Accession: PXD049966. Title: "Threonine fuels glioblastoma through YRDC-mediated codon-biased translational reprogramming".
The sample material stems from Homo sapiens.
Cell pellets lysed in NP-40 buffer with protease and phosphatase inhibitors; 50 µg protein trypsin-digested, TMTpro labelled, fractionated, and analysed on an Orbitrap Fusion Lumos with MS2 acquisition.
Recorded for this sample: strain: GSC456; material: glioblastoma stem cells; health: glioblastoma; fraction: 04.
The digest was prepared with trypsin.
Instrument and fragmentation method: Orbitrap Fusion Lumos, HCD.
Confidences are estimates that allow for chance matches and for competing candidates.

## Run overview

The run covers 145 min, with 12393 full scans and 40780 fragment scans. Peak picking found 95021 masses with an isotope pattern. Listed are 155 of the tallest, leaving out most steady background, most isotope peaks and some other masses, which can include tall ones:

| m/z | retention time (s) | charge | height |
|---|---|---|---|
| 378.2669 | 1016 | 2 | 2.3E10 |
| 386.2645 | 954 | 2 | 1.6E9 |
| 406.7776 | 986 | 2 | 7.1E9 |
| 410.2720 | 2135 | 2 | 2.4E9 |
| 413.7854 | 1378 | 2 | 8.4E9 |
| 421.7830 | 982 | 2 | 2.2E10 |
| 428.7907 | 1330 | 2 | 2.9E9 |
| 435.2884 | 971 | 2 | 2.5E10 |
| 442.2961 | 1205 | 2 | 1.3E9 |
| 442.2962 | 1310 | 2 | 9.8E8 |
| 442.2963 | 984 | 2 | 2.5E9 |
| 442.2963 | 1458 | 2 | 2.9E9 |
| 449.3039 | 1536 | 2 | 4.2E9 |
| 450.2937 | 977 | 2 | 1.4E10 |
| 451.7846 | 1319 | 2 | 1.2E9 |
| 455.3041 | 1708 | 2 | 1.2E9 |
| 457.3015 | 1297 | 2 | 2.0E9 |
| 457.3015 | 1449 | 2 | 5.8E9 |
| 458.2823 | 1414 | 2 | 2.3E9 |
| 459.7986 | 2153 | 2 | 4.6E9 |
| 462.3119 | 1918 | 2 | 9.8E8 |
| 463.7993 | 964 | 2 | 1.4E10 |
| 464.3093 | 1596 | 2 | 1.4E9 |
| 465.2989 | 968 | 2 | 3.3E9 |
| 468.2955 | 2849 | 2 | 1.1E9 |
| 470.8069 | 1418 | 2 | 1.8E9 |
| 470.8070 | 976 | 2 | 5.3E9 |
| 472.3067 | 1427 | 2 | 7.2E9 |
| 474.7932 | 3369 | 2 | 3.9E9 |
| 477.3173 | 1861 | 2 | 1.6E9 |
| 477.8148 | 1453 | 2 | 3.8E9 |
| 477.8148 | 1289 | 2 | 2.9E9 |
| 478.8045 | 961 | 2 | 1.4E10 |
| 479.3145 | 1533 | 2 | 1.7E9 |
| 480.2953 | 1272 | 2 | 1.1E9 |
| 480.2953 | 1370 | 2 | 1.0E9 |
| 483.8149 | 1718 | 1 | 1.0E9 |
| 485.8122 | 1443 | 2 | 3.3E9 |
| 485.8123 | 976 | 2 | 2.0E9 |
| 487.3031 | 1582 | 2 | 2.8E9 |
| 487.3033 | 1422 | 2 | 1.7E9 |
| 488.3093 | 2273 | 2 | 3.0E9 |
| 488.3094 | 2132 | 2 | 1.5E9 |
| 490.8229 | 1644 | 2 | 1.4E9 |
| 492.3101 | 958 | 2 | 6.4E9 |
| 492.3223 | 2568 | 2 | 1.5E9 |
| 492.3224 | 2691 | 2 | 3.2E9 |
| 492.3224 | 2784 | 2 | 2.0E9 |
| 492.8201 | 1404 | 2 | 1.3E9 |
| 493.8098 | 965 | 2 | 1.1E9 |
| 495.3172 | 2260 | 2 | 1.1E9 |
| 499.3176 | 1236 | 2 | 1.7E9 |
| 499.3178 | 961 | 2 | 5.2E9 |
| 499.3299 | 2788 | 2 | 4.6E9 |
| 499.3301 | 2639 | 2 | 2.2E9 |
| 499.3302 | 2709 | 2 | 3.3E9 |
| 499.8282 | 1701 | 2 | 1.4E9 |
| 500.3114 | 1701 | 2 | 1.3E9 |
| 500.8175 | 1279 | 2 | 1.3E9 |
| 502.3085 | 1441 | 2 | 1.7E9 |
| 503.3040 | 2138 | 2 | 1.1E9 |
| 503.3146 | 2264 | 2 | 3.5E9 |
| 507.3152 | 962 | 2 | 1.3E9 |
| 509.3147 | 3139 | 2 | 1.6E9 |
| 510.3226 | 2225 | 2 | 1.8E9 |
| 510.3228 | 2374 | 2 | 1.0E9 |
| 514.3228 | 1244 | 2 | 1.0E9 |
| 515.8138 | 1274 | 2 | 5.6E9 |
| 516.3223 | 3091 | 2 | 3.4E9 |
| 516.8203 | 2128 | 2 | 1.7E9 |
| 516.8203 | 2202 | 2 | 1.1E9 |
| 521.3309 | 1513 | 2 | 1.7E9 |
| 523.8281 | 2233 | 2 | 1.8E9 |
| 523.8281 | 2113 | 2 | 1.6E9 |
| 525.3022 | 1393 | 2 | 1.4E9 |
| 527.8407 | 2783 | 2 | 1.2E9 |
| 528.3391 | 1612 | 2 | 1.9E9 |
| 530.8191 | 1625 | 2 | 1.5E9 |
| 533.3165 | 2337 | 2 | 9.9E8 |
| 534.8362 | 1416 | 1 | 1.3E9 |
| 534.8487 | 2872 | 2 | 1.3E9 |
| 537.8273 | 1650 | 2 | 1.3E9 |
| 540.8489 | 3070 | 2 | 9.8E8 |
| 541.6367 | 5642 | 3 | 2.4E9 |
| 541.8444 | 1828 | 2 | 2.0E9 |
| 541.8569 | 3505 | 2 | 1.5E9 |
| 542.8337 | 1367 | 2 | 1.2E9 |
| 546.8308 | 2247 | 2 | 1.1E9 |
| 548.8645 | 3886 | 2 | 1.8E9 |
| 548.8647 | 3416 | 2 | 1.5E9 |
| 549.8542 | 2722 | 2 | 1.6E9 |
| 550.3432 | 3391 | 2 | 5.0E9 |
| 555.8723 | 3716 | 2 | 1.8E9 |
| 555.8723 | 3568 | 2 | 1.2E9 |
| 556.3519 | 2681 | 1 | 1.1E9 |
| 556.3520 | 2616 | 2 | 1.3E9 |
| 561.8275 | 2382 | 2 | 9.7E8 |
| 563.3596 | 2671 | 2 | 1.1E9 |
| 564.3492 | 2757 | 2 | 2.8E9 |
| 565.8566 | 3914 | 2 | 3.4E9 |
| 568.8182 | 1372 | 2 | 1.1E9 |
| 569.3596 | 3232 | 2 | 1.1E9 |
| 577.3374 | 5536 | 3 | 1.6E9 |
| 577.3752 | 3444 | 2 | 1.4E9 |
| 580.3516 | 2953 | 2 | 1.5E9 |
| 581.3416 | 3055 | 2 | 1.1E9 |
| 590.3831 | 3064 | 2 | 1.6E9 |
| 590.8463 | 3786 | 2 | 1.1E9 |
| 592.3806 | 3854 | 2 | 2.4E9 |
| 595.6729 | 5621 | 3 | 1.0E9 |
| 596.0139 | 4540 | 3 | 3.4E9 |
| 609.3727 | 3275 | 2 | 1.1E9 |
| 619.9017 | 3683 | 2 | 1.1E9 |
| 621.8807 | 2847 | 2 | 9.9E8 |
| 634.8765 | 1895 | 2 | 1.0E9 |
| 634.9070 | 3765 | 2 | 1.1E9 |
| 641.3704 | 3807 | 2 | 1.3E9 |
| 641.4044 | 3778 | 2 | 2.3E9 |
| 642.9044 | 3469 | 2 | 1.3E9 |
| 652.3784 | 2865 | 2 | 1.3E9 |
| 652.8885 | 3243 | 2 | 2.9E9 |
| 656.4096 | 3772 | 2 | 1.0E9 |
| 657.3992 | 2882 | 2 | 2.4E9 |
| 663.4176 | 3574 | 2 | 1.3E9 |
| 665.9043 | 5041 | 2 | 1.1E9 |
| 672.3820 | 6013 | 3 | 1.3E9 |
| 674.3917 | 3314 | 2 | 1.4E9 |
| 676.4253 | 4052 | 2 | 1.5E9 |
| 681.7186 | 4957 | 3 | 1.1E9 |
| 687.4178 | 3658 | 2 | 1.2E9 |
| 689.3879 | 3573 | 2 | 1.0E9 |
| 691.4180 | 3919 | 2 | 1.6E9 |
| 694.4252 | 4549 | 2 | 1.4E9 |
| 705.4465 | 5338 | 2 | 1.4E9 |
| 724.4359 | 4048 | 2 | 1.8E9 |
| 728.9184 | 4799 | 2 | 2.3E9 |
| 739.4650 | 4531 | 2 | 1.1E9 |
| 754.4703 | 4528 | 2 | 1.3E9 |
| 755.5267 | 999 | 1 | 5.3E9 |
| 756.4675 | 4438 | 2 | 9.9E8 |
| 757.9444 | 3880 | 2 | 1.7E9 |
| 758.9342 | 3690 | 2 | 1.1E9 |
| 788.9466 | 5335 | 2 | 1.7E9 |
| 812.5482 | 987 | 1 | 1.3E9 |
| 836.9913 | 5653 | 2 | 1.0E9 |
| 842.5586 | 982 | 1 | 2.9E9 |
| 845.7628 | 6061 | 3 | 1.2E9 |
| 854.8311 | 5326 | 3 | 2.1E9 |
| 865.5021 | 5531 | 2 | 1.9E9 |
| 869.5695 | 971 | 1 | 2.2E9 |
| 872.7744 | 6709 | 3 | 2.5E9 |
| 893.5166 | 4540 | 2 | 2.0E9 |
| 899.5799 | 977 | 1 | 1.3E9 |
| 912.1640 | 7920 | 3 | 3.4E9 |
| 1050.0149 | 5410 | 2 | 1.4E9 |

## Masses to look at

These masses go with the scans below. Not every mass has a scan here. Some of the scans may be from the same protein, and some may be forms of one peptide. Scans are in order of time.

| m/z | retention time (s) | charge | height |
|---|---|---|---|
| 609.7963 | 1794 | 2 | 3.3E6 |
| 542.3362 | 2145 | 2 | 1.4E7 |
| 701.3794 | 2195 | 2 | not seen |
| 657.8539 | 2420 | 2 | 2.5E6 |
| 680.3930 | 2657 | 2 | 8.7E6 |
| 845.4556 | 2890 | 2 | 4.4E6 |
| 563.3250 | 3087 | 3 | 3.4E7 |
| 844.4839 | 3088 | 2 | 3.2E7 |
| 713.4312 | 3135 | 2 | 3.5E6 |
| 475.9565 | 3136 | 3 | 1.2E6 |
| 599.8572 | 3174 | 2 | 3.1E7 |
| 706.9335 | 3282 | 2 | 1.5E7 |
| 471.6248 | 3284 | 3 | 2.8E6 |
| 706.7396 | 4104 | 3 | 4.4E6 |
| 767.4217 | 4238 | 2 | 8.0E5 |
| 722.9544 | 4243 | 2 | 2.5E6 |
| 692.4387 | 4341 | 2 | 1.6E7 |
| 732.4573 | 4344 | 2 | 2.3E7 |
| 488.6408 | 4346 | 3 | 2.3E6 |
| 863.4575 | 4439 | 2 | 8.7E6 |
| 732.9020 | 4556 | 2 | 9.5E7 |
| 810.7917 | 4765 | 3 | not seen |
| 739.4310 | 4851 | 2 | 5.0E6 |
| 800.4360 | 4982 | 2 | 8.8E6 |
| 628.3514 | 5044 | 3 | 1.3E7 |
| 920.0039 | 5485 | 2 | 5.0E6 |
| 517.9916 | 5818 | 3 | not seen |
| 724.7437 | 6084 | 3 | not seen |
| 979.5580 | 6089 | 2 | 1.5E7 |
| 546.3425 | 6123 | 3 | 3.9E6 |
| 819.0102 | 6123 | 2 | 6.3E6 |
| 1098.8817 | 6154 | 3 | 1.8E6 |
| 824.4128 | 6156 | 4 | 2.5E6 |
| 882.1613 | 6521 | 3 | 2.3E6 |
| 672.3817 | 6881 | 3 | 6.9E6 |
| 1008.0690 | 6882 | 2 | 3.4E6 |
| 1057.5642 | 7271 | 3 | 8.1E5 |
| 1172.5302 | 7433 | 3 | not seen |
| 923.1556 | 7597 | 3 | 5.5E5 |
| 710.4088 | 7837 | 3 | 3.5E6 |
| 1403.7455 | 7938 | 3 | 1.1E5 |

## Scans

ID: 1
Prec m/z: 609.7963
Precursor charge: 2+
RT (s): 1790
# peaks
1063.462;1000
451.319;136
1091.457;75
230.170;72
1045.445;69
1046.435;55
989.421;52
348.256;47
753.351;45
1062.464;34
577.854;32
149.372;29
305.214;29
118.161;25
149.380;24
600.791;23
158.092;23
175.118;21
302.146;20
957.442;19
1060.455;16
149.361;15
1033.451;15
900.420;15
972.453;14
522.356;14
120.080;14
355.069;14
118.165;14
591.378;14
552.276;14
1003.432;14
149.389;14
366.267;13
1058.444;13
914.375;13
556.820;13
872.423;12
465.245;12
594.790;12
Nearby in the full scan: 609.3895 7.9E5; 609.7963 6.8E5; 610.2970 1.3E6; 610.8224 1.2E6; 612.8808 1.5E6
Marked peaks: [(175.118, "y1"), (465.245, "b1"), (552.276, "b2"), (753.351, "b5"), (900.420, "b6"), (957.442, "b7"), (158.092, "y1-NH3"), (302.146, "y3-NH3"), (872.423, "a6"), (600.791, "parent-H2O(2+)"), (120.080, "immonium F"), (305.214, "tag ion")]
Proposed peptide: [TMTpro]-C[Carbamidomethyl]SSGGFGSR (confidence 90%)

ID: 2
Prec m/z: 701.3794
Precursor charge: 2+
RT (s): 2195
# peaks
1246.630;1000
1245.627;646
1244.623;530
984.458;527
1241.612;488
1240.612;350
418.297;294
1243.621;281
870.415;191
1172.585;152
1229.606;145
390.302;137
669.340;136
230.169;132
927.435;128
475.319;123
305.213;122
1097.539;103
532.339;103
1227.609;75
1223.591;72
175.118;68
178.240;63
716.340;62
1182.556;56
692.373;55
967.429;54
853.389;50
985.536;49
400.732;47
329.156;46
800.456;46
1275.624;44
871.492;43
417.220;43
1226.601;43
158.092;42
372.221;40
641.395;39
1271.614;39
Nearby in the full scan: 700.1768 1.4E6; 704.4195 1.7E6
Marked peaks: [(175.118, "y1"), (417.220, "y5"), (716.340, "y10"), (870.415, "y12"), (927.435, "y13"), (984.458, "y14"), (418.297, "b1"), (475.319, "b2"), (532.339, "b3"), (800.456, "b7"), (871.492, "b8"), (985.536, "b10"), (158.092, "y1-NH3"), (329.156, "y4-NH3"), (853.389, "y12-NH3"), (967.429, "y14-NH3"), (390.302, "a1"), (692.373, "parent-H2O(2+)"), (305.213, "tag ion")]
Proposed peptide: [TMTpro]-LGGPGGGAGGAGGGR (confidence 99%)

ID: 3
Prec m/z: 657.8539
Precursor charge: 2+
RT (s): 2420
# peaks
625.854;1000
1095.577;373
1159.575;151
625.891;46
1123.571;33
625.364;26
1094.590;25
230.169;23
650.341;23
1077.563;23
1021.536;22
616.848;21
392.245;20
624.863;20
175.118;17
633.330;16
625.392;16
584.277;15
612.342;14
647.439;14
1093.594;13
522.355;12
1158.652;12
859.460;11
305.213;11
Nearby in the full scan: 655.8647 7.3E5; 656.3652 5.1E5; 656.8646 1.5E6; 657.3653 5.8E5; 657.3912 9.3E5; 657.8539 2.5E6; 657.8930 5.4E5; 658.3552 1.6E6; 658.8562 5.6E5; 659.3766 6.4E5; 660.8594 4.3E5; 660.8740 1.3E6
Marked peaks: [(175.118, "y1"), (392.245, "b1"), (859.460, "y9-CH4SO"), (625.854, "parent-CH4SO(2+)"), (305.213, "tag ion")]
Proposed peptide: [TMTpro]-SISM[Oxidation]SVAGSR (confidence 60%)

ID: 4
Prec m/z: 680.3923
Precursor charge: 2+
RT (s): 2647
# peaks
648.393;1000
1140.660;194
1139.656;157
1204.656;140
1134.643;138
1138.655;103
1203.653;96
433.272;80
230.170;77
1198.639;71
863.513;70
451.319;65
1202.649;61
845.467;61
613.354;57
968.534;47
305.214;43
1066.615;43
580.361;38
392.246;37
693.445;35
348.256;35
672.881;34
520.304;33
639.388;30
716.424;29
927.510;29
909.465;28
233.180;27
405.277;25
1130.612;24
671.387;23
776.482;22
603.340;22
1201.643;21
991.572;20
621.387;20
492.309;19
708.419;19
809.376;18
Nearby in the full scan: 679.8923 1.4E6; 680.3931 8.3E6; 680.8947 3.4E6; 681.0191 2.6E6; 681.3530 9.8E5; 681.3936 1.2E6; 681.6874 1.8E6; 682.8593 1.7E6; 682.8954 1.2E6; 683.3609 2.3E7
Marked peaks: [(451.319, "y1"), (621.387, "y3"), (708.419, "y4"), (968.534, "y6"), (392.246, "b1"), (909.465, "b6"), (671.387, "parent-H2O(2+)"), (305.214, "tag ion")]
Proposed peptide: [TMTpro]-SPYSGP[Oxidation]K[TMTpro] (confidence 40%)

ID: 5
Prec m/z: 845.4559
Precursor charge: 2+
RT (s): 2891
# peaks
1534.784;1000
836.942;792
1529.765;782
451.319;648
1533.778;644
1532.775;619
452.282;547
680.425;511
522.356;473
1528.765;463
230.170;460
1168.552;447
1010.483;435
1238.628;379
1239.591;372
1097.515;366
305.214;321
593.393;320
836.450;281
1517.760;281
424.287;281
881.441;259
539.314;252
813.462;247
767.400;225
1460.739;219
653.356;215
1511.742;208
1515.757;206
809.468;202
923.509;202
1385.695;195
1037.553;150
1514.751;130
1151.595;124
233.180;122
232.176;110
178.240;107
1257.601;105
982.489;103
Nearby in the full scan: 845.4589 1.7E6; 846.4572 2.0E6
Marked peaks: [(451.319, "y1"), (522.356, "y2"), (593.393, "y3"), (680.425, "y4"), (809.468, "y5"), (923.509, "y6"), (1037.553, "y7"), (1151.595, "y8"), (1238.628, "y9"), (452.282, "b1"), (539.314, "b2"), (653.356, "b3"), (767.400, "b4"), (881.441, "b5"), (1010.483, "b6"), (1097.515, "b7"), (1168.552, "b8"), (1239.591, "b9"), (424.287, "a1"), (982.489, "a6"), (836.450, "parent-H2O(2+)"), (836.942, "parent-NH3(2+)"), (305.214, "tag ion")]
Proposed peptide: [TMTpro]-FSNNNESAAK[TMTpro] (confidence 99%)

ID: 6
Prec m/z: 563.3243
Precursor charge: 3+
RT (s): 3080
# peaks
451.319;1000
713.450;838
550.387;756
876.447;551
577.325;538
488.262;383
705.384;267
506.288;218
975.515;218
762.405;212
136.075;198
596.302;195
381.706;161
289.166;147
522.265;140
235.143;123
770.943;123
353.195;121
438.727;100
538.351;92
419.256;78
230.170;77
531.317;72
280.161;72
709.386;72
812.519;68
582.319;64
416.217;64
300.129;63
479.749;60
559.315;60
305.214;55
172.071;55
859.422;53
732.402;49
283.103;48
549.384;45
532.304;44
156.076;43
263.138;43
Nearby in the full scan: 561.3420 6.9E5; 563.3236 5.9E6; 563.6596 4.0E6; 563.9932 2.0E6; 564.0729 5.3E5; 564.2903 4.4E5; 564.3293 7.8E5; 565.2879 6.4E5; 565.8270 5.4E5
Marked peaks: [(451.319, "y1"), (550.387, "y2"), (713.450, "y3"), (812.519, "y4"), (419.256, "b1"), (506.288, "b2"), (577.325, "b3"), (705.384, "b4"), (762.405, "b5"), (876.447, "b6"), (975.515, "b7"), (559.315, "b3-H2O"), (859.422, "b6-NH3"), (172.071, "internal-GN"), (235.143, "internal-VY-CO"), (263.138, "internal-VY"), (300.129, "internal-QGN"), (136.075, "immonium Y"), (305.214, "tag ion")]
Proposed peptide: [TMTpro]-NSAQGNVYVK[TMTpro] (confidence 99%)

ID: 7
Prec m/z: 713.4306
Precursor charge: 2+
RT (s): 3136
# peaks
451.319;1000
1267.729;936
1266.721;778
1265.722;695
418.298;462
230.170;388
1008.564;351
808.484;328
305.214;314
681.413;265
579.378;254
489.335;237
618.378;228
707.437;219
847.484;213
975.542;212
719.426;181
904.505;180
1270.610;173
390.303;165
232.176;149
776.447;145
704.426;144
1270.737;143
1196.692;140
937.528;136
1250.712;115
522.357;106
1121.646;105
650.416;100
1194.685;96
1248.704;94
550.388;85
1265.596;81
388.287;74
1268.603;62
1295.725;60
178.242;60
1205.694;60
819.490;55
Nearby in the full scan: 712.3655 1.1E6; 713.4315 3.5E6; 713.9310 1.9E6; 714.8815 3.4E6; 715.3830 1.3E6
Marked peaks: [(451.319, "y1"), (522.357, "y2"), (579.378, "y3"), (650.416, "y4"), (707.437, "y5"), (808.484, "y6"), (937.528, "y7"), (1008.564, "y8"), (418.298, "b1"), (489.335, "b2"), (618.378, "b3"), (719.426, "b4"), (776.447, "b5"), (847.484, "b6"), (904.505, "b7"), (975.542, "b8"), (390.303, "a1"), (819.490, "a6"), (704.426, "parent-H2O(2+)"), (305.214, "tag ion")]
Proposed peptide: [TMTpro]-LAETGAGAK[TMTpro] (confidence 99%)

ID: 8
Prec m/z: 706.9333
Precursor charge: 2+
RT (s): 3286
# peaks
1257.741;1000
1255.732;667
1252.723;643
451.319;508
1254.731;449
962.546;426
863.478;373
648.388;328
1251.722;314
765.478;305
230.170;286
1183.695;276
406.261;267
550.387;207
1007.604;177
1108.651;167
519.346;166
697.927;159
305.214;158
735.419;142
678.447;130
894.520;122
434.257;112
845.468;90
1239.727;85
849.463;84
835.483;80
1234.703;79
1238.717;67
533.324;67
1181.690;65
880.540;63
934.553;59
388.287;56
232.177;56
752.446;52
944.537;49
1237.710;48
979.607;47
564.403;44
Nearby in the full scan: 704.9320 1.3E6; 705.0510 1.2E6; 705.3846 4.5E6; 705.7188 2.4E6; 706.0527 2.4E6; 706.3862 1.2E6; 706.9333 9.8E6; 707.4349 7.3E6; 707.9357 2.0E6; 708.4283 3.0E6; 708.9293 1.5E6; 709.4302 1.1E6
Marked peaks: [(451.319, "y1"), (550.387, "y2"), (678.447, "y3"), (765.478, "y4"), (894.520, "y5"), (1007.604, "y6"), (406.261, "b1"), (519.346, "b2"), (648.388, "b3"), (735.419, "b4"), (863.478, "b5"), (962.546, "b6"), (845.468, "b5-H2O"), (944.537, "b6-H2O"), (835.483, "a5"), (934.553, "a6"), (697.927, "parent-H2O(2+)"), (305.214, "tag ion")]
Proposed peptide: [TMTpro]-TLESQVK[TMTpro] (confidence 99%)

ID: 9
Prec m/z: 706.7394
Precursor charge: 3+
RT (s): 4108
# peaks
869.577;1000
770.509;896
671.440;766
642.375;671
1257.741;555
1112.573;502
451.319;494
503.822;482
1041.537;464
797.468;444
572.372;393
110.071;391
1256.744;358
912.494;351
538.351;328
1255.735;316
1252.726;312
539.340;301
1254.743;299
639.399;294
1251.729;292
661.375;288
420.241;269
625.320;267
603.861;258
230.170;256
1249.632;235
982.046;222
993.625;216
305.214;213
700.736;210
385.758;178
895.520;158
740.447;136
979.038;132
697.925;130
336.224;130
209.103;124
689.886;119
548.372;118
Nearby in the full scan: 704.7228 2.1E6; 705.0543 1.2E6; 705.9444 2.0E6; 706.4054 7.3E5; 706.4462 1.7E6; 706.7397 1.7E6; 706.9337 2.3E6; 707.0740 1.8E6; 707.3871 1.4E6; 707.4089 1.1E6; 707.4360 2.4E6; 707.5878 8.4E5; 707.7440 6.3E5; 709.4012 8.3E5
Marked peaks: [(451.319, "y1"), (538.351, "y2"), (639.399, "y3"), (740.447, "y4"), (797.468, "y5"), (912.494, "y6"), (1041.537, "y7"), (1112.573, "y8"), (1249.632, "y9"), (625.320, "y9(2+)"), (572.372, "b3"), (671.440, "b4"), (770.509, "b5"), (869.577, "b6"), (503.822, "b7(2+)"), (539.340, "b8(2+)"), (603.861, "b9(2+)"), (661.375, "b10(2+)"), (689.886, "b11(2+)"), (700.736, "parent-H2O(3+)"), (209.103, "internal-HA"), (110.071, "immonium H"), (305.214, "tag ion")]
Proposed peptide: [TMTpro]-PGLVVVHAEDGTTSK[TMTpro] (confidence 99%)

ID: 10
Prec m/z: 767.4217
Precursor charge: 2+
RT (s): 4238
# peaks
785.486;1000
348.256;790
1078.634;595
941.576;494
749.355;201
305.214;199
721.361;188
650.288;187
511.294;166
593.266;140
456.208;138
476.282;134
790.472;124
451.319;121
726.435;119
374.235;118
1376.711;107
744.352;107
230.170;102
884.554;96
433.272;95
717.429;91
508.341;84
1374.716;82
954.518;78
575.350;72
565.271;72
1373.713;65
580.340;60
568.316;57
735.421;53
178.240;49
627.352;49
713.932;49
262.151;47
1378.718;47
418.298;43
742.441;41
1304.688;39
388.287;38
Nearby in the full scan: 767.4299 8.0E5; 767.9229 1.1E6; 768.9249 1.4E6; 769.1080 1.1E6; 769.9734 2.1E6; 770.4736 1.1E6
Marked peaks: [(262.151, "y2"), (476.282, "y4"), (575.350, "y5"), (785.486, "y7"), (884.554, "y8"), (941.576, "y9"), (1078.634, "y10"), (456.208, "b1"), (593.266, "b2"), (650.288, "b3"), (749.355, "b4"), (565.271, "a2"), (721.361, "a4"), (305.214, "tag ion")]
Proposed peptide: [TMTpro]-C[Trioxidation]HGVPLVTISR (confidence 90%)

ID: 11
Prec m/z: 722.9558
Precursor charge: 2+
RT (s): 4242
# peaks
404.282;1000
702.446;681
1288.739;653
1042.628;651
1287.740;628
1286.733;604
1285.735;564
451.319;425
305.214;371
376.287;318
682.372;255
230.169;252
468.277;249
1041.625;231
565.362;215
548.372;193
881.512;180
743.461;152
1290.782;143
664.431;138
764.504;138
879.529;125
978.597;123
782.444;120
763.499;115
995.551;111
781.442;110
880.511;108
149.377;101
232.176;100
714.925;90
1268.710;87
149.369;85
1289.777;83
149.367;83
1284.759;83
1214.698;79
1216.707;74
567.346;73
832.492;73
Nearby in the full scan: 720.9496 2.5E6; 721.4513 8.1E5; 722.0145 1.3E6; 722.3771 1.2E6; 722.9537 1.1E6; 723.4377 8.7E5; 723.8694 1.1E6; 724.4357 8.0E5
Marked peaks: [(451.319, "y1"), (548.372, "y2"), (702.446, "y4"), (1041.625, "y7"), (404.282, "b1"), (743.461, "b4"), (879.529, "b6-H2O"), (376.287, "a1"), (305.214, "tag ion")]
Proposed peptide: [TMTpro]-VPLEPGPK[TMTpro] (confidence 95%)

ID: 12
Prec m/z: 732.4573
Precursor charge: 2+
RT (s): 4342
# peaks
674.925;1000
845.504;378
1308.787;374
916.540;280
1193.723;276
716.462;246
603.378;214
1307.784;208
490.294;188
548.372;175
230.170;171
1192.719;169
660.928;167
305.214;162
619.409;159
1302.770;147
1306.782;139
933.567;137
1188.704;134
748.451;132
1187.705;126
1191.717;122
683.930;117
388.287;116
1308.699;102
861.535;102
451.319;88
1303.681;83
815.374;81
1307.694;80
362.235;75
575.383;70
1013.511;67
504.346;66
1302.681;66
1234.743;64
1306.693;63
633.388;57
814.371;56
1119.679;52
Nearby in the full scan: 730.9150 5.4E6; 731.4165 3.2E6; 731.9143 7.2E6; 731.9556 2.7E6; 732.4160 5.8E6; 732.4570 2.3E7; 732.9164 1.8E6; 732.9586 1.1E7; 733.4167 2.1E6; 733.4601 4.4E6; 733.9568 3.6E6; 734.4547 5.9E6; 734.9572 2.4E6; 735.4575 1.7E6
Marked peaks: [(548.372, "y2"), (619.409, "y3"), (748.451, "y4"), (861.535, "y5"), (362.235, "b1"), (490.294, "b2"), (603.378, "b3"), (716.462, "b4"), (845.504, "b5"), (916.540, "b6"), (674.925, "b7(2+)"), (575.383, "a3"), (504.346, "internal-AK[TMTpro]"), (633.388, "internal-EAK[TMTpro]"), (305.214, "tag ion")]
Proposed peptide: [TMTpro]-GQLLEAK[TMTpro]P (confidence 99%)

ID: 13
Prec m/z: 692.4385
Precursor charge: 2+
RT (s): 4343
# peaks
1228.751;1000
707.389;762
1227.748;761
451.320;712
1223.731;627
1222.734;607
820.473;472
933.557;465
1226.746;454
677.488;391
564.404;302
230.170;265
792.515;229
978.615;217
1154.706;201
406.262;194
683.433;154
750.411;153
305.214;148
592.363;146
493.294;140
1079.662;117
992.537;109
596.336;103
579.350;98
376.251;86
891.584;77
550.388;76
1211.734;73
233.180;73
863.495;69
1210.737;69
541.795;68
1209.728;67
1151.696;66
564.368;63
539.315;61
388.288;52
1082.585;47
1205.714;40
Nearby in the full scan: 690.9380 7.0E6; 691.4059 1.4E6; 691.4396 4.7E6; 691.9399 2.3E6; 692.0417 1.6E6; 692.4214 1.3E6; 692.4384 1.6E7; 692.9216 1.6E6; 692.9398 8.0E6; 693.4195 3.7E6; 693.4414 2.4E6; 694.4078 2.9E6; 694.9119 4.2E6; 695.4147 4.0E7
Marked peaks: [(451.320, "y1"), (564.404, "y2"), (677.488, "y3"), (792.515, "y4"), (891.584, "y5"), (978.615, "y6"), (406.262, "b1"), (493.294, "b2"), (592.363, "b3"), (707.389, "b4"), (820.473, "b5"), (933.557, "b6"), (564.368, "a3"), (683.433, "parent-H2O(2+)"), (305.214, "tag ion")]
Proposed peptide: [TMTpro]-TSVDILK[TMTpro] (confidence 90%) or [TMTpro]-TSVDIIK[TMTpro] (confidence 5%)
These differ only by I and L, which have the same mass.

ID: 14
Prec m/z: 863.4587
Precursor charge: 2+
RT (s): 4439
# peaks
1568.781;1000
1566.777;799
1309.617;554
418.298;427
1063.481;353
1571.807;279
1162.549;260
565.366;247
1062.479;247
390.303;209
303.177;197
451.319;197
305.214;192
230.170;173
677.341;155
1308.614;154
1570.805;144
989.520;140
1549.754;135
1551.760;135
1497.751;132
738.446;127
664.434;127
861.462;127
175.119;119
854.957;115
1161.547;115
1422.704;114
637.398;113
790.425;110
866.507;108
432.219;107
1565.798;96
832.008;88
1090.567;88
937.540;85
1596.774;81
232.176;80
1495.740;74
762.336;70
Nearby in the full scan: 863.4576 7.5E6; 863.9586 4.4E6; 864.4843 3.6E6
Marked peaks: [(175.119, "y1"), (303.177, "y3"), (432.219, "y4"), (762.336, "y8"), (1062.479, "y12"), (1161.547, "y13"), (1308.614, "y14"), (418.298, "b1"), (565.366, "b2"), (664.434, "b3"), (390.303, "a1"), (305.214, "tag ion")]
Proposed peptide: [TMTpro]-LFVGSGVSGGEEGAR (confidence 99%)

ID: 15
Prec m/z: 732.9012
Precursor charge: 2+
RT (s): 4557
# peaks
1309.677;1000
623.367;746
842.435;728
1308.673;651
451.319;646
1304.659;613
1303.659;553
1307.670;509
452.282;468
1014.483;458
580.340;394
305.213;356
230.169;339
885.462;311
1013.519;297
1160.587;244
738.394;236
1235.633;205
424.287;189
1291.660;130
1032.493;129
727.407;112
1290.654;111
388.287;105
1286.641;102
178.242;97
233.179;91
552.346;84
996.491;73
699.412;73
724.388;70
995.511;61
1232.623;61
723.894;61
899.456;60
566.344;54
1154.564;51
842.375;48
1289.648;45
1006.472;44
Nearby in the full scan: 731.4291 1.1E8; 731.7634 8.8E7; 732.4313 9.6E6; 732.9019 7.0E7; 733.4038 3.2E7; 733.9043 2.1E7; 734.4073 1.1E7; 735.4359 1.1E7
Marked peaks: [(451.319, "y1"), (566.344, "y2"), (623.367, "y3"), (738.394, "y4"), (885.462, "y5"), (1013.519, "y6"), (452.282, "b1"), (580.340, "b2"), (727.407, "b3"), (842.435, "b4"), (899.456, "b5"), (1014.483, "b6"), (995.511, "y6-H2O"), (424.287, "a1"), (552.346, "a2"), (699.412, "a3"), (723.894, "parent-H2O(2+)"), (724.388, "parent-NH3(2+)"), (305.213, "tag ion")]
Proposed peptide: [TMTpro]-FQFDGDK[TMTpro] (confidence 99%)

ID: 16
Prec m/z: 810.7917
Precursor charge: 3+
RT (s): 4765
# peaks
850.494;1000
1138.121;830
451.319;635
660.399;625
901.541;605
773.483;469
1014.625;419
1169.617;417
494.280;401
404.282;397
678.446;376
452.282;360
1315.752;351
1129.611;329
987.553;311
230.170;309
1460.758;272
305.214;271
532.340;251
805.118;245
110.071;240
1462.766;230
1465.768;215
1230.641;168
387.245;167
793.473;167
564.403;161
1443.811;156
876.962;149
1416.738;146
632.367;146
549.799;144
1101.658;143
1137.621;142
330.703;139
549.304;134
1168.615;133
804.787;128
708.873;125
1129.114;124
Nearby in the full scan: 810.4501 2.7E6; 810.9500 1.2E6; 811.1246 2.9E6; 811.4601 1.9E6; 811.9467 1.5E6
Marked peaks: [(451.319, "y1"), (564.403, "y2"), (678.446, "y3"), (793.473, "y4"), (850.494, "y5"), (987.553, "y6"), (494.280, "y6(2+)"), (1230.641, "y8"), (1416.738, "y10"), (708.873, "y10(2+)"), (404.282, "b1"), (532.340, "b2"), (660.399, "b3"), (773.483, "b4"), (901.541, "b5"), (1014.625, "b6"), (1101.658, "b7"), (1315.752, "b9"), (1443.811, "b10"), (876.962, "b13(2+)"), (549.304, "y7-H2O(2+)"), (549.799, "y7-NH3(2+)"), (804.787, "parent-H2O(3+)"), (805.118, "parent-NH3(3+)"), (110.071, "immonium H"), (305.214, "tag ion")]
Proposed peptide: [TMTpro]-VQQLQISVDQHGDNLK[TMTpro] (confidence 99%)

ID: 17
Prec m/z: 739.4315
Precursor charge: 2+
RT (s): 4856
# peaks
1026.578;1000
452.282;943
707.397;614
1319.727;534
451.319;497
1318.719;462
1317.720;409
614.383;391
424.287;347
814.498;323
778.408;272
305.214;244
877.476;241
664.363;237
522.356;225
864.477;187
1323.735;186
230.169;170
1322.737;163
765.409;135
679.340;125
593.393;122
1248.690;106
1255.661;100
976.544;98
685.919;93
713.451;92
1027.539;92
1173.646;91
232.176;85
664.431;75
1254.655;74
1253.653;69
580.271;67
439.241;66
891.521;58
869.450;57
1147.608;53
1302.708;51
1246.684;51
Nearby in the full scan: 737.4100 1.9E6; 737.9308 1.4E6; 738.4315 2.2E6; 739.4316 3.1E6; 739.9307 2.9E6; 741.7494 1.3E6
Marked peaks: [(451.319, "y1"), (614.383, "y2"), (713.451, "y3"), (814.498, "y4"), (1026.578, "y6"), (452.282, "b1"), (664.363, "b3"), (765.409, "b4"), (864.477, "b5"), (1027.539, "b6"), (424.287, "a1"), (305.214, "tag ion")]
Proposed peptide: [TMTpro]-FPDTVYK[TMTpro] (confidence 98%)

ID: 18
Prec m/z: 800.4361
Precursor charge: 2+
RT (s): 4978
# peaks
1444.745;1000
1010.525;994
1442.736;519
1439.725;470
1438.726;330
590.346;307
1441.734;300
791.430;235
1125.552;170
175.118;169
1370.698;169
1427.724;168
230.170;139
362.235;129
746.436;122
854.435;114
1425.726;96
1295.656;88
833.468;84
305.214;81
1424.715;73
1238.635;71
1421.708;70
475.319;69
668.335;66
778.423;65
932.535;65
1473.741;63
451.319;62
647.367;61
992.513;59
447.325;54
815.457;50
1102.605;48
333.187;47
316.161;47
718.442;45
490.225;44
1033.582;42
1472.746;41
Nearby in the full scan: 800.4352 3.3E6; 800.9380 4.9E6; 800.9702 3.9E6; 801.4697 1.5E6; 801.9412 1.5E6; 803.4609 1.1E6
Marked peaks: [(175.118, "y1"), (333.187, "y3"), (668.335, "y6"), (854.435, "y8"), (1010.525, "y10"), (1125.552, "y11"), (1238.635, "y12"), (362.235, "b1"), (475.319, "b2"), (590.346, "b3"), (647.367, "b4"), (746.436, "b5"), (833.468, "b6"), (932.535, "b7"), (1033.582, "b8"), (316.161, "y3-NH3"), (992.513, "y10-H2O"), (815.457, "b6-H2O"), (1102.605, "b9-H2O"), (447.325, "a2"), (718.442, "a5"), (791.430, "parent-H2O(2+)"), (305.214, "tag ion")]
Proposed peptide: [TMTpro]-GIDGVSVTSFSAR (confidence 99%)

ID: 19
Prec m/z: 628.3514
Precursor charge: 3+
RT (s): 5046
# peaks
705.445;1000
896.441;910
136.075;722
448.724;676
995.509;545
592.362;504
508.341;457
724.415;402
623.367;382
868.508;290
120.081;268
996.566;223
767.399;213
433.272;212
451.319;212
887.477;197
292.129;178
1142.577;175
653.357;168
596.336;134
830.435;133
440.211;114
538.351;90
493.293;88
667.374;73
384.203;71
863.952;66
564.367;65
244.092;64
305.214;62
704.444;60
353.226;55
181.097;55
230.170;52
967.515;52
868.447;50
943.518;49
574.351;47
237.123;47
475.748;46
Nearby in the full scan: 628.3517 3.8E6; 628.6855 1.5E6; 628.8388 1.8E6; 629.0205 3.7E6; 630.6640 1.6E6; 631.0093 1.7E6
Marked peaks: [(451.319, "y1"), (508.341, "y2"), (623.367, "y3"), (724.415, "y4"), (887.477, "y5"), (493.293, "b2"), (592.362, "b3"), (705.445, "b4"), (868.508, "b5"), (996.566, "b6"), (574.351, "b3-H2O"), (564.367, "a3"), (292.129, "internal-YQ"), (136.075, "immonium Y"), (305.214, "tag ion")]
Proposed peptide: [TMTpro]-TSVLYQYTDGK[TMTpro] (confidence 99%)

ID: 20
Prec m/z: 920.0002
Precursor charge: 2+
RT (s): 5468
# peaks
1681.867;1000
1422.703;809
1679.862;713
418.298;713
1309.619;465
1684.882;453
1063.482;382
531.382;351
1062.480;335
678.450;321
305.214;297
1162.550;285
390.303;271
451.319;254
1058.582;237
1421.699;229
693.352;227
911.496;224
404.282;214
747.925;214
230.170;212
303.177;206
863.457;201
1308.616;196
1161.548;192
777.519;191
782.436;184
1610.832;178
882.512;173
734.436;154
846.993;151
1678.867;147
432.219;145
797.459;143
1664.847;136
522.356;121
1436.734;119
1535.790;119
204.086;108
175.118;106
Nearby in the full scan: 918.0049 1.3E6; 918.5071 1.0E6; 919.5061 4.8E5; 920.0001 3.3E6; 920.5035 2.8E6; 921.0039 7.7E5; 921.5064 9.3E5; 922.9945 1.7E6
Against scan 14, the neutral mass is about 113.08 Da heavier. The peaks in common include that scan's b1, y1, y3, y4, y12, y13 and y14. Moved by the same mass: that scan's b2 to 678.450 (b3 here), b3 to 777.519 (b4 here).
Marked peaks: [(175.118, "y1"), (303.177, "y3"), (432.219, "y4"), (1062.480, "y12"), (1161.548, "y13"), (1308.616, "y14"), (1421.699, "y15"), (418.298, "b1"), (531.382, "b2"), (678.450, "b3"), (777.519, "b4"), (390.303, "a1"), (305.214, "tag ion"), (1063.482, "y12+i")]
Proposed peptide: [TMTpro]-ILFVGSGVSGGEEGAR (confidence 90%)

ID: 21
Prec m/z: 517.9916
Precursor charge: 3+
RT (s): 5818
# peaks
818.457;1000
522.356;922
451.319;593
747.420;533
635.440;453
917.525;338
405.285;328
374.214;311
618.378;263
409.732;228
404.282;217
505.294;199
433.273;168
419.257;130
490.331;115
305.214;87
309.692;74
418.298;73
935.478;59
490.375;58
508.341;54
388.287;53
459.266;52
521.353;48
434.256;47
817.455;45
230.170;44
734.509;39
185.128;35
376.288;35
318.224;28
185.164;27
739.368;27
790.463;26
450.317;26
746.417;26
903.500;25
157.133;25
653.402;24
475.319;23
Marked peaks: [(451.319, "y1"), (522.356, "y2"), (635.440, "y3"), (318.224, "y3(2+)"), (734.509, "y4"), (434.256, "b1"), (505.294, "b2"), (618.378, "b3"), (747.420, "b4"), (818.457, "b5"), (917.525, "b6"), (790.463, "a5"), (157.133, "internal-AL-CO"), (185.128, "internal-AL"), (305.214, "tag ion")]
Proposed peptide: [TMTpro]-EALEAVLAK[TMTpro] (confidence 99%)

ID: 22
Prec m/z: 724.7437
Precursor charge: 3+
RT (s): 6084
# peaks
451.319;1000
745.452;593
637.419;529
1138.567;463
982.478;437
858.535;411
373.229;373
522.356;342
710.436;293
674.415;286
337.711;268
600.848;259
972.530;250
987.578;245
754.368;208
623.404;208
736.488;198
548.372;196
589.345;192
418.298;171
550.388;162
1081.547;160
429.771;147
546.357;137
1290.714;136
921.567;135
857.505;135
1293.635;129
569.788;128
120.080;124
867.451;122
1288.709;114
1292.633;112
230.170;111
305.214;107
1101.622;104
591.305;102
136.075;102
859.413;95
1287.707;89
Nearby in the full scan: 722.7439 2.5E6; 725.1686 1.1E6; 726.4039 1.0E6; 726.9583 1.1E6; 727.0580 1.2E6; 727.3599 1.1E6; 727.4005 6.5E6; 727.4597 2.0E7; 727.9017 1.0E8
Marked peaks: [(451.319, "y1"), (522.356, "y2"), (623.404, "y3"), (710.436, "y4"), (857.505, "y5"), (972.530, "y6"), (418.298, "b1"), (546.357, "b2"), (674.415, "b3"), (745.452, "b4"), (858.535, "b5"), (987.578, "b6"), (1101.622, "b7"), (120.080, "immonium F"), (305.214, "tag ion")]
Proposed peptide: [TMTpro]-IQQAIENVDFSTAK[TMTpro] (confidence 99%)

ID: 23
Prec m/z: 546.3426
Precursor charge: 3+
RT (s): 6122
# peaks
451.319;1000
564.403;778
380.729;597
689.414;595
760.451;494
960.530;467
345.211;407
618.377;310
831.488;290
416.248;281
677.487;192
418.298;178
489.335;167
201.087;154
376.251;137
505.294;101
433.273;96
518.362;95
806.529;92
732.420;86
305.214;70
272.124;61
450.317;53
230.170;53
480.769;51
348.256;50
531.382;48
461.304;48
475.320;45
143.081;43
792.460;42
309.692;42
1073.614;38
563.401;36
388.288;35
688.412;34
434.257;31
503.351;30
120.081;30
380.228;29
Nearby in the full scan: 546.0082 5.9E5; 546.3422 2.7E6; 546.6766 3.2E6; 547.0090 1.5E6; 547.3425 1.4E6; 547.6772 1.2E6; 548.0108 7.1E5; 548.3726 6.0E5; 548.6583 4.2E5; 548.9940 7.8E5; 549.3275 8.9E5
Marked peaks: [(451.319, "y1"), (564.403, "y2"), (677.487, "y3"), (806.529, "y4"), (760.451, "b4"), (831.488, "b5"), (960.530, "b6"), (1073.614, "b7"), (201.087, "internal-AE"), (305.214, "tag ion")]
Proposed peptide: [TMTpro]-NLIDAEIIK[TMTpro] (confidence 95%)

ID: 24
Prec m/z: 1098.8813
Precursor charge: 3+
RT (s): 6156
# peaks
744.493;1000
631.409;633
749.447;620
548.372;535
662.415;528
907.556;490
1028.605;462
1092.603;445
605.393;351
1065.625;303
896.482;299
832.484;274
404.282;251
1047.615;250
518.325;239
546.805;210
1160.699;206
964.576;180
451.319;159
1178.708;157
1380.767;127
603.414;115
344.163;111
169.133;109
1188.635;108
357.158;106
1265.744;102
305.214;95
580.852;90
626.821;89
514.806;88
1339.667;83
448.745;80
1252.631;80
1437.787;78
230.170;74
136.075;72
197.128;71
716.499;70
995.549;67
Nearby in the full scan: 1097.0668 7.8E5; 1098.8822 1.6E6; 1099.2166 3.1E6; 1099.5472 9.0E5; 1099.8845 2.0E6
Marked peaks: [(451.319, "y1"), (548.372, "y2"), (605.393, "y3"), (662.415, "y4"), (749.447, "y5"), (896.482, "y6"), (448.745, "y6(2+)"), (995.549, "y7"), (1092.603, "y8"), (546.805, "y8(2+)"), (1252.631, "y9"), (626.821, "y9(2+)"), (1339.667, "y10"), (404.282, "b1"), (518.325, "b2"), (631.409, "b3"), (744.493, "b4"), (907.556, "b5"), (964.576, "b6"), (1065.625, "b7"), (1178.708, "b8"), (1265.744, "b9"), (1380.767, "b10"), (1437.787, "b11"), (832.484, "y6-CH4SO"), (1028.605, "y8-CH4SO"), (514.806, "y8-CH4SO(2+)"), (1188.635, "y9-CH4SO"), (1047.615, "b7-H2O"), (1160.699, "b8-H2O"), (603.414, "a3"), (716.499, "a4"), (169.133, "internal-PV-CO"), (197.128, "internal-PV"), (344.163, "internal-PVM[Oxidation]"), (357.158, "internal-C[Carbamidomethyl]PV"), (136.075, "immonium Y"), (305.214, "tag ion")]
Proposed peptide: [TMTpro]-VNLIYGTISDGC[Carbamidomethyl]TEQSC[Carbamidomethyl]PVM[Oxidation]SGGPK[TMTpro] (confidence 99%)

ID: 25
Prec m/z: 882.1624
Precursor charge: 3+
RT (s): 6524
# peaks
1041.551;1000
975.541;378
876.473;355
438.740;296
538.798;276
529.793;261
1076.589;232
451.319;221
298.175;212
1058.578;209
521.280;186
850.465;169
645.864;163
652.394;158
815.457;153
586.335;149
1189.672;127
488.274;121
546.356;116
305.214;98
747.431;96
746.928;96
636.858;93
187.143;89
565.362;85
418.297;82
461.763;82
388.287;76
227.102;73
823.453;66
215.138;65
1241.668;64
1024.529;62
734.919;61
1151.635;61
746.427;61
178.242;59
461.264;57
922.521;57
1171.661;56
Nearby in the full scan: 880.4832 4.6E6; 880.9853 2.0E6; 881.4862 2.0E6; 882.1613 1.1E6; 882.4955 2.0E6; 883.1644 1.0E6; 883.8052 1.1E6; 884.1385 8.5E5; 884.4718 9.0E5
Marked peaks: [(451.319, "y1"), (565.362, "y2"), (652.394, "y3"), (815.457, "y4"), (1041.551, "y6"), (521.280, "y6(2+)"), (1241.668, "y8"), (418.297, "b1"), (546.356, "b2"), (747.431, "b4"), (876.473, "b5"), (975.541, "b6"), (1076.589, "b7"), (1189.672, "b8"), (1024.529, "y6-NH3"), (1058.578, "b7-H2O"), (1171.661, "b8-H2O"), (187.143, "internal-TL-CO"), (215.138, "internal-TL"), (227.102, "internal-PE"), (298.175, "internal-TVP"), (305.214, "tag ion")]
Proposed peptide: [TMTpro]-LQSNEVTLTLTVPEYSNK[TMTpro] (confidence 99%)

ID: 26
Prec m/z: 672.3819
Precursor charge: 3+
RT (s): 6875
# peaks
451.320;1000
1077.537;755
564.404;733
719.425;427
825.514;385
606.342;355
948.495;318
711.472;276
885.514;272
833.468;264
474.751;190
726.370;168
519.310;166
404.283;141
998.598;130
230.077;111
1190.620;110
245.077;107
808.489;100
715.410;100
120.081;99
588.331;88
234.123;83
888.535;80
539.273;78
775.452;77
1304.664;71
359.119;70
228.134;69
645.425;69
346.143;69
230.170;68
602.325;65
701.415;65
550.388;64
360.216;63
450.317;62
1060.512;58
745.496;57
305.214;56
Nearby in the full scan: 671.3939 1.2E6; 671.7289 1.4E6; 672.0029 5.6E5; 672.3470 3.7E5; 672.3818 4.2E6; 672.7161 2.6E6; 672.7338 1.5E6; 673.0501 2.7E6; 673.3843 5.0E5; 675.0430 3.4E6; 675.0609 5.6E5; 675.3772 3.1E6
Marked peaks: [(451.320, "y1"), (564.404, "y2"), (711.472, "y3"), (825.514, "y4"), (404.283, "b1"), (519.310, "b2"), (606.342, "b3"), (719.425, "b4"), (833.468, "b5"), (948.495, "b6"), (1077.537, "b7"), (1190.620, "b8"), (1304.664, "b9"), (808.489, "y4-NH3"), (588.331, "b3-H2O"), (701.415, "b4-H2O"), (1060.512, "b7-NH3"), (228.134, "internal-LN"), (230.077, "internal-ND"), (245.077, "internal-DE"), (359.119, "internal-NDE"), (120.081, "immonium F"), (305.214, "tag ion")]
Proposed peptide: [TMTpro]-VDSLNDEINFLK[TMTpro] (confidence 99%)

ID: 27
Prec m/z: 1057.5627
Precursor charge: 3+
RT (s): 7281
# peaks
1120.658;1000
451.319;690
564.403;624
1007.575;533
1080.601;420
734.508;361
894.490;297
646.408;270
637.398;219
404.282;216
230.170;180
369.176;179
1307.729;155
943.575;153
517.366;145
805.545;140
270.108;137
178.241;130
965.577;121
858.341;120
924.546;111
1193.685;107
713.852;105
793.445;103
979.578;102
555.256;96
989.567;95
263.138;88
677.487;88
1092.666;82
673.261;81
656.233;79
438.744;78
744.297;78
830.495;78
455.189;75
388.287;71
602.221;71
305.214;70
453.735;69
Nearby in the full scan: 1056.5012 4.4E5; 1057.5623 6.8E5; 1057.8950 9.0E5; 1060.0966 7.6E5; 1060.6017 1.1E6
Marked peaks: [(451.319, "y1"), (564.403, "y2"), (677.487, "y3"), (734.508, "y4"), (805.545, "y5"), (965.577, "y6"), (1080.601, "y7"), (1193.685, "y8"), (1307.729, "y9"), (404.282, "b1"), (517.366, "b2"), (646.408, "b3"), (793.445, "b4"), (894.490, "b5"), (1007.575, "b6"), (1120.658, "b7"), (830.495, "b5-CH4SO"), (943.575, "b6-CH4SO"), (989.567, "b6-H2O"), (979.578, "a6"), (1092.666, "a7"), (455.189, "internal-PENN"), (602.221, "internal-PENNM[Oxidation]"), (673.261, "internal-PENNM[Oxidation]A"), (305.214, "tag ion")]
Proposed peptide: [TMTpro]-VLEM[Oxidation]TLLPENNM[Oxidation]AANIDC[Carbamidomethyl]AGILK[TMTpro] (confidence 99%)

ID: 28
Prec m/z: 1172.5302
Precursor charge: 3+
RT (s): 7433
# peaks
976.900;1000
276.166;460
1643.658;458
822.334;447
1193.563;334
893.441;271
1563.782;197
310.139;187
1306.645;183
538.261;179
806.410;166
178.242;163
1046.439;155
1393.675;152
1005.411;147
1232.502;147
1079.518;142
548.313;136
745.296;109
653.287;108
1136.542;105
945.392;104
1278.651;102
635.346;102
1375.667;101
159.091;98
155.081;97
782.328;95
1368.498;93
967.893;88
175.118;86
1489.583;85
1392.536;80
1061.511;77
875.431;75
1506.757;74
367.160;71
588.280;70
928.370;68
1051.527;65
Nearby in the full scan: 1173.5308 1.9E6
Marked peaks: [(175.118, "y1"), (276.166, "y2"), (538.261, "y4"), (653.287, "y5"), (782.328, "y6"), (945.392, "y7"), (1046.439, "y8"), (1232.502, "y10"), (1392.536, "y11"), (1489.583, "y12"), (745.296, "y12(2+)"), (1643.658, "y14"), (822.334, "y14(2+)"), (928.370, "y16(2+)"), (976.900, "y17(2+)"), (1005.411, "y18(2+)"), (548.313, "b2"), (635.346, "b3"), (806.410, "b5"), (893.441, "b6"), (1079.518, "b7"), (1136.542, "b8"), (1193.563, "b9"), (1306.645, "b10"), (1393.675, "b11"), (1506.757, "b12"), (1563.782, "b13"), (967.893, "y17-H2O(2+)"), (875.431, "b6-H2O"), (1061.511, "b7-H2O"), (1375.667, "b11-H2O"), (1051.527, "a7"), (1278.651, "a10"), (155.081, "internal-GP"), (310.139, "internal-PPD"), (367.160, "internal-GPPD"), (159.091, "immonium W")]
Proposed peptide: [TMTpro]-GWSGNSWGGISLGPPDPGPC[Carbamidomethyl]GETYEDFDTR (confidence 99%)

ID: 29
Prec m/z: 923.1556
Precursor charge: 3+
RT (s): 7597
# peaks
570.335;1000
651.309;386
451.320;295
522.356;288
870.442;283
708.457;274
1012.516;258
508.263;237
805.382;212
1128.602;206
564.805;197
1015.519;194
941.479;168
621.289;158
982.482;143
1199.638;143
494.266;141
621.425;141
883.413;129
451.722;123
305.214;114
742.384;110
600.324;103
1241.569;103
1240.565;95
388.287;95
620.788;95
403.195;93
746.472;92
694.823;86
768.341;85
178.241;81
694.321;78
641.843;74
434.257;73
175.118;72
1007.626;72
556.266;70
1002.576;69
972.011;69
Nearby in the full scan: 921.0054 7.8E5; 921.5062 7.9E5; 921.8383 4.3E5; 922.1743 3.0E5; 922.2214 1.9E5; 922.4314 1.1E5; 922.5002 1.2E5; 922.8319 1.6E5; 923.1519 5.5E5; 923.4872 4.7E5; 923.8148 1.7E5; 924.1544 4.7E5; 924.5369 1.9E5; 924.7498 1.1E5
Marked peaks: [(175.118, "y1"), (570.335, "y6"), (742.384, "y8"), (870.442, "y10"), (941.479, "y11"), (1012.516, "y12"), (434.257, "b1"), (651.309, "b3"), (805.382, "b5"), (1015.519, "b7"), (1128.602, "b8"), (1199.638, "b9"), (305.214, "tag ion")]
Proposed peptide: [TMTpro]-EGC[Carbamidomethyl]PGPLLATLDQVAAGAGDPGVAAR (confidence 90%)

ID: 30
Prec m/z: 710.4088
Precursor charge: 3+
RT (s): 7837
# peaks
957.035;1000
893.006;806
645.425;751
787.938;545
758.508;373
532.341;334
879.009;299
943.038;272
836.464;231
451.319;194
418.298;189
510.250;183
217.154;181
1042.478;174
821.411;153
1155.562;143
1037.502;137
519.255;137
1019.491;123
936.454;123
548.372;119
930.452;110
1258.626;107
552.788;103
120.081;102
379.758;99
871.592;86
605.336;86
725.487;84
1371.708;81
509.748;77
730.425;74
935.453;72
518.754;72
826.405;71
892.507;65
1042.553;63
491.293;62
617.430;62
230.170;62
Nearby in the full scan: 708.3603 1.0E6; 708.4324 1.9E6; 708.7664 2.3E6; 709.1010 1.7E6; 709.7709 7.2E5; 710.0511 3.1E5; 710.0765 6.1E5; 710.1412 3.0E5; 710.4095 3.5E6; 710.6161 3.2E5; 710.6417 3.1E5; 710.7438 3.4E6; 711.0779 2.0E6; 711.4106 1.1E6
Marked peaks: [(217.154, "y2"), (1042.553, "y9"), (1258.626, "y11"), (1371.708, "y12"), (418.298, "b1"), (532.341, "b2"), (645.425, "b3"), (758.508, "b4"), (871.592, "b5"), (730.425, "b10(2+)"), (787.938, "b11(2+)"), (836.464, "b12(2+)"), (893.006, "b13(2+)"), (957.035, "b14(2+)"), (617.430, "a3")]
Proposed peptide: [TMTpro]-INIILSETDRDPLQVV (confidence 99%)

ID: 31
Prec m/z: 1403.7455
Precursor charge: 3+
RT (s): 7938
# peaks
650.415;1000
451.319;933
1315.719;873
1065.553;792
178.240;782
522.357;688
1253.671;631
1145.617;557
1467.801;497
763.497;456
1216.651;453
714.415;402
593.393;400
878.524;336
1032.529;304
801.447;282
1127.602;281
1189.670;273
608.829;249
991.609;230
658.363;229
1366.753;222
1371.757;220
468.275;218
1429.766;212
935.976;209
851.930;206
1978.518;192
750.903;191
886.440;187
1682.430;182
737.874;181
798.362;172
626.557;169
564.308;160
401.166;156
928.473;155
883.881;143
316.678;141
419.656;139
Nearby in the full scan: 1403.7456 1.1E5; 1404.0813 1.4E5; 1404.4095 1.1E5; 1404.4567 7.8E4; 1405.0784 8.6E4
Marked peaks: [(451.319, "y1"), (522.357, "y2"), (593.393, "y3"), (650.415, "y4"), (763.497, "y5"), (878.524, "y6"), (991.609, "y7"), (1253.671, "y9"), (1366.753, "y10"), (1467.801, "y11"), (468.275, "b1"), (714.415, "b3"), (801.447, "b4"), (1032.529, "b7"), (1145.617, "b8"), (1216.651, "b9"), (1315.719, "b10"), (1429.766, "b11"), (1189.670, "y9-CH4SO"), (1127.602, "b8-H2O"), (401.166, "internal-AEEA")]
Proposed peptide: [TMTpro]-YFVSSGSIAVNADSSVQLLAEEAVTLDM[Oxidation]LDLGAAK[TMTpro] (confidence 99%)

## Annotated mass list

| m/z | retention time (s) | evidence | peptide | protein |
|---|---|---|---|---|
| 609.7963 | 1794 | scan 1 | [TMTpro]-C[Carbamidomethyl]SSGGFGSR | KRT4 (or a close relative), a contaminant |
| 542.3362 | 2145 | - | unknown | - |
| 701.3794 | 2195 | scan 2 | [TMTpro]-LGGPGGGAGGAGGGR | NFATC4 |
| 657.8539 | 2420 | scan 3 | [TMTpro]-SISM[Oxidation]SVAGSR (uncertain) | KRT4 (or a close relative), a contaminant, if the peptide is right |
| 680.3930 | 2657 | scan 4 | [TMTpro]-SPYSGP[Oxidation]K[TMTpro] (only a guess) | RBM39, if the peptide is right |
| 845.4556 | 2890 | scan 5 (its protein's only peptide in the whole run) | [TMTpro]-FSNNNESAAK[TMTpro] | DNAL4 (rests on one peptide) |
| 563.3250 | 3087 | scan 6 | [TMTpro]-NSAQGNVYVK[TMTpro] | RBM39 |
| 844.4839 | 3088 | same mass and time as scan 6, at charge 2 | [TMTpro]-NSAQGNVYVK[TMTpro] | RBM39 |
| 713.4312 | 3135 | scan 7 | [TMTpro]-LAETGAGAK[TMTpro] | MRPS5 |
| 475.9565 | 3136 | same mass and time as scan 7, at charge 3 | [TMTpro]-LAETGAGAK[TMTpro] | MRPS5 |
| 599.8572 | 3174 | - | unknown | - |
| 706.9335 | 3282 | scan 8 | [TMTpro]-TLESQVK[TMTpro] | NIF3L1 (or a close relative) |
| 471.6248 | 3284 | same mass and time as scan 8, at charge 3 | [TMTpro]-TLESQVK[TMTpro] | NIF3L1 (or a close relative) |
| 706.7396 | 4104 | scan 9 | [TMTpro]-PGLVVVHAEDGTTSK[TMTpro] | ATP5F1D |
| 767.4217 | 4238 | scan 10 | [TMTpro]-C[Trioxidation]HGVPLVTISR | DPYSL5 (or a close relative) |
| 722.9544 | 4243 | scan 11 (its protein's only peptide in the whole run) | [TMTpro]-VPLEPGPK[TMTpro] | VASN (rests on one peptide) |
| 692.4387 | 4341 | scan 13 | [TMTpro]-TSVDILK[TMTpro] | KNTC1 (or a close relative) |
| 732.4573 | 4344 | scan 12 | [TMTpro]-GQLLEAK[TMTpro]P | FTO |
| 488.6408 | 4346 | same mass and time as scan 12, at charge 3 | [TMTpro]-GQLLEAK[TMTpro]P | FTO |
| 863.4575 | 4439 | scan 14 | [TMTpro]-LFVGSGVSGGEEGAR | PGD |
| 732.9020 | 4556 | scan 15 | [TMTpro]-FQFDGDK[TMTpro] | PGD |
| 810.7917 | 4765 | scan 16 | [TMTpro]-VQQLQISVDQHGDNLK[TMTpro] | KRT4 (or a close relative), a contaminant |
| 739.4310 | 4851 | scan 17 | [TMTpro]-FPDTVYK[TMTpro] | DPYSL5 |
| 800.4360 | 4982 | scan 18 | [TMTpro]-GIDGVSVTSFSAR | NIF3L1 |
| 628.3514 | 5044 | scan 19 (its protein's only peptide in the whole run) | [TMTpro]-TSVLYQYTDGK[TMTpro] | RAB27A (rests on one peptide) |
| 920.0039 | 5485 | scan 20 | [TMTpro]-ILFVGSGVSGGEEGAR | PGD |
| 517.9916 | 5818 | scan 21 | [TMTpro]-EALEAVLAK[TMTpro] | FCSK |
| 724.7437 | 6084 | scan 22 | [TMTpro]-IQQAIENVDFSTAK[TMTpro] | KNTC1 |
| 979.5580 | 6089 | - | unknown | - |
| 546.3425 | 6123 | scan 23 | [TMTpro]-NLIDAEIIK[TMTpro] | KNTC1 |
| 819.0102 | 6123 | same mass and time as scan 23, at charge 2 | [TMTpro]-NLIDAEIIK[TMTpro] | KNTC1 |
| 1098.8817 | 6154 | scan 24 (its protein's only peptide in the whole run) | [TMTpro]-VNLIYGTISDGC[Carbamidomethyl]TEQSC[Carbamidomethyl]PVM[Oxidation]SGGPK[TMTpro] | MOB3A (rests on one peptide) |
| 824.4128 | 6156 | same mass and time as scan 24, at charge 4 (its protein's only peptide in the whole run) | [TMTpro]-VNLIYGTISDGC[Carbamidomethyl]TEQSC[Carbamidomethyl]PVM[Oxidation]SGGPK[TMTpro] | MOB3A (rests on one peptide) |
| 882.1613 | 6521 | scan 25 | [TMTpro]-LQSNEVTLTLTVPEYSNK[TMTpro] | NFATC4 |
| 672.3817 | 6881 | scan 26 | [TMTpro]-VDSLNDEINFLK[TMTpro] | KRT4 (or a close relative), a contaminant |
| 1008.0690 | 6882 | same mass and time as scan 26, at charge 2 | [TMTpro]-VDSLNDEINFLK[TMTpro] | KRT4 (or a close relative), a contaminant |
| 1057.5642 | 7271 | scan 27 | [TMTpro]-VLEM[Oxidation]TLLPENNM[Oxidation]AANIDC[Carbamidomethyl]AGILK[TMTpro] | NFATC4 |
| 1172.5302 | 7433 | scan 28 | [TMTpro]-GWSGNSWGGISLGPPDPGPC[Carbamidomethyl]GETYEDFDTR | MRPS5 |
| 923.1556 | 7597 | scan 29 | [TMTpro]-EGC[Carbamidomethyl]PGPLLATLDQVAAGAGDPGVAAR | FCSK |
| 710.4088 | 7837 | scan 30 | [TMTpro]-INIILSETDRDPLQVV | NIF3L1 |
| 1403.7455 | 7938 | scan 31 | [TMTpro]-YFVSSGSIAVNADSSVQLLAEEAVTLDM[Oxidation]LDLGAAK[TMTpro] | ATP5F1D |

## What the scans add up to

- Scans 1, 16 and 26: 3 peptides of Keratin, type II cytoskeletal 4 (KRT4, P19013), a common contaminant. These scans cover residues 42-50, 262-273 and 334-349 of its 520 residues. Scan 3 may belong here too.
- Scans 2, 25 and 27: 3 peptides of Nuclear factor of activated T-cells, cytoplasmic 4 (NFATC4, Q14934). These scans cover residues 95-109, 506-528 and 639-656 of its 902 residues.
- Scans 7 and 28: 2 peptides of Small ribosomal subunit protein uS5m (MRPS5, P82675). These scans cover residues 103-111 and 192-221 of its 430 residues.
- Scans 8, 18 and 30: 3 peptides of NIF3-like protein 1 (NIF3L1, Q9GZT8). These scans cover residues 188-200, 287-293 and 362-377 of its 377 residues. 1 of the peptides could also come from a close relative.
- Scans 9 and 31: 2 peptides of ATP synthase F(1) complex subunit delta, mitochondrial (ATP5F1D, P30049). These scans cover residues 82-131 of its 168 residues.
- Scans 10 and 17: 2 peptides of Dihydropyrimidinase-related protein 5 (DPYSL5, Q9BPU6). These scans cover residues 432-442 and 467-473 of its 564 residues. 1 of the peptides could also come from a close relative.
- Scans 13, 22 and 23: 3 peptides of Kinetochore-associated protein 1 (KNTC1, P50748). These scans cover residues 172-185, 246-254 and 958-964 of its 2209 residues. 1 of the peptides could also come from a close relative.
- Scans 14, 15 and 20: 3 peptides of 6-phosphogluconate dehydrogenase, decarboxylating (PGD, P52209). These scans cover residues 121-136 and 310-316 of its 483 residues.
- Scans 21 and 29: 2 peptides of L-fucose kinase (FCSK, Q8N0W3). These scans cover residues 580-605 and 1041-1049 of its 1084 residues.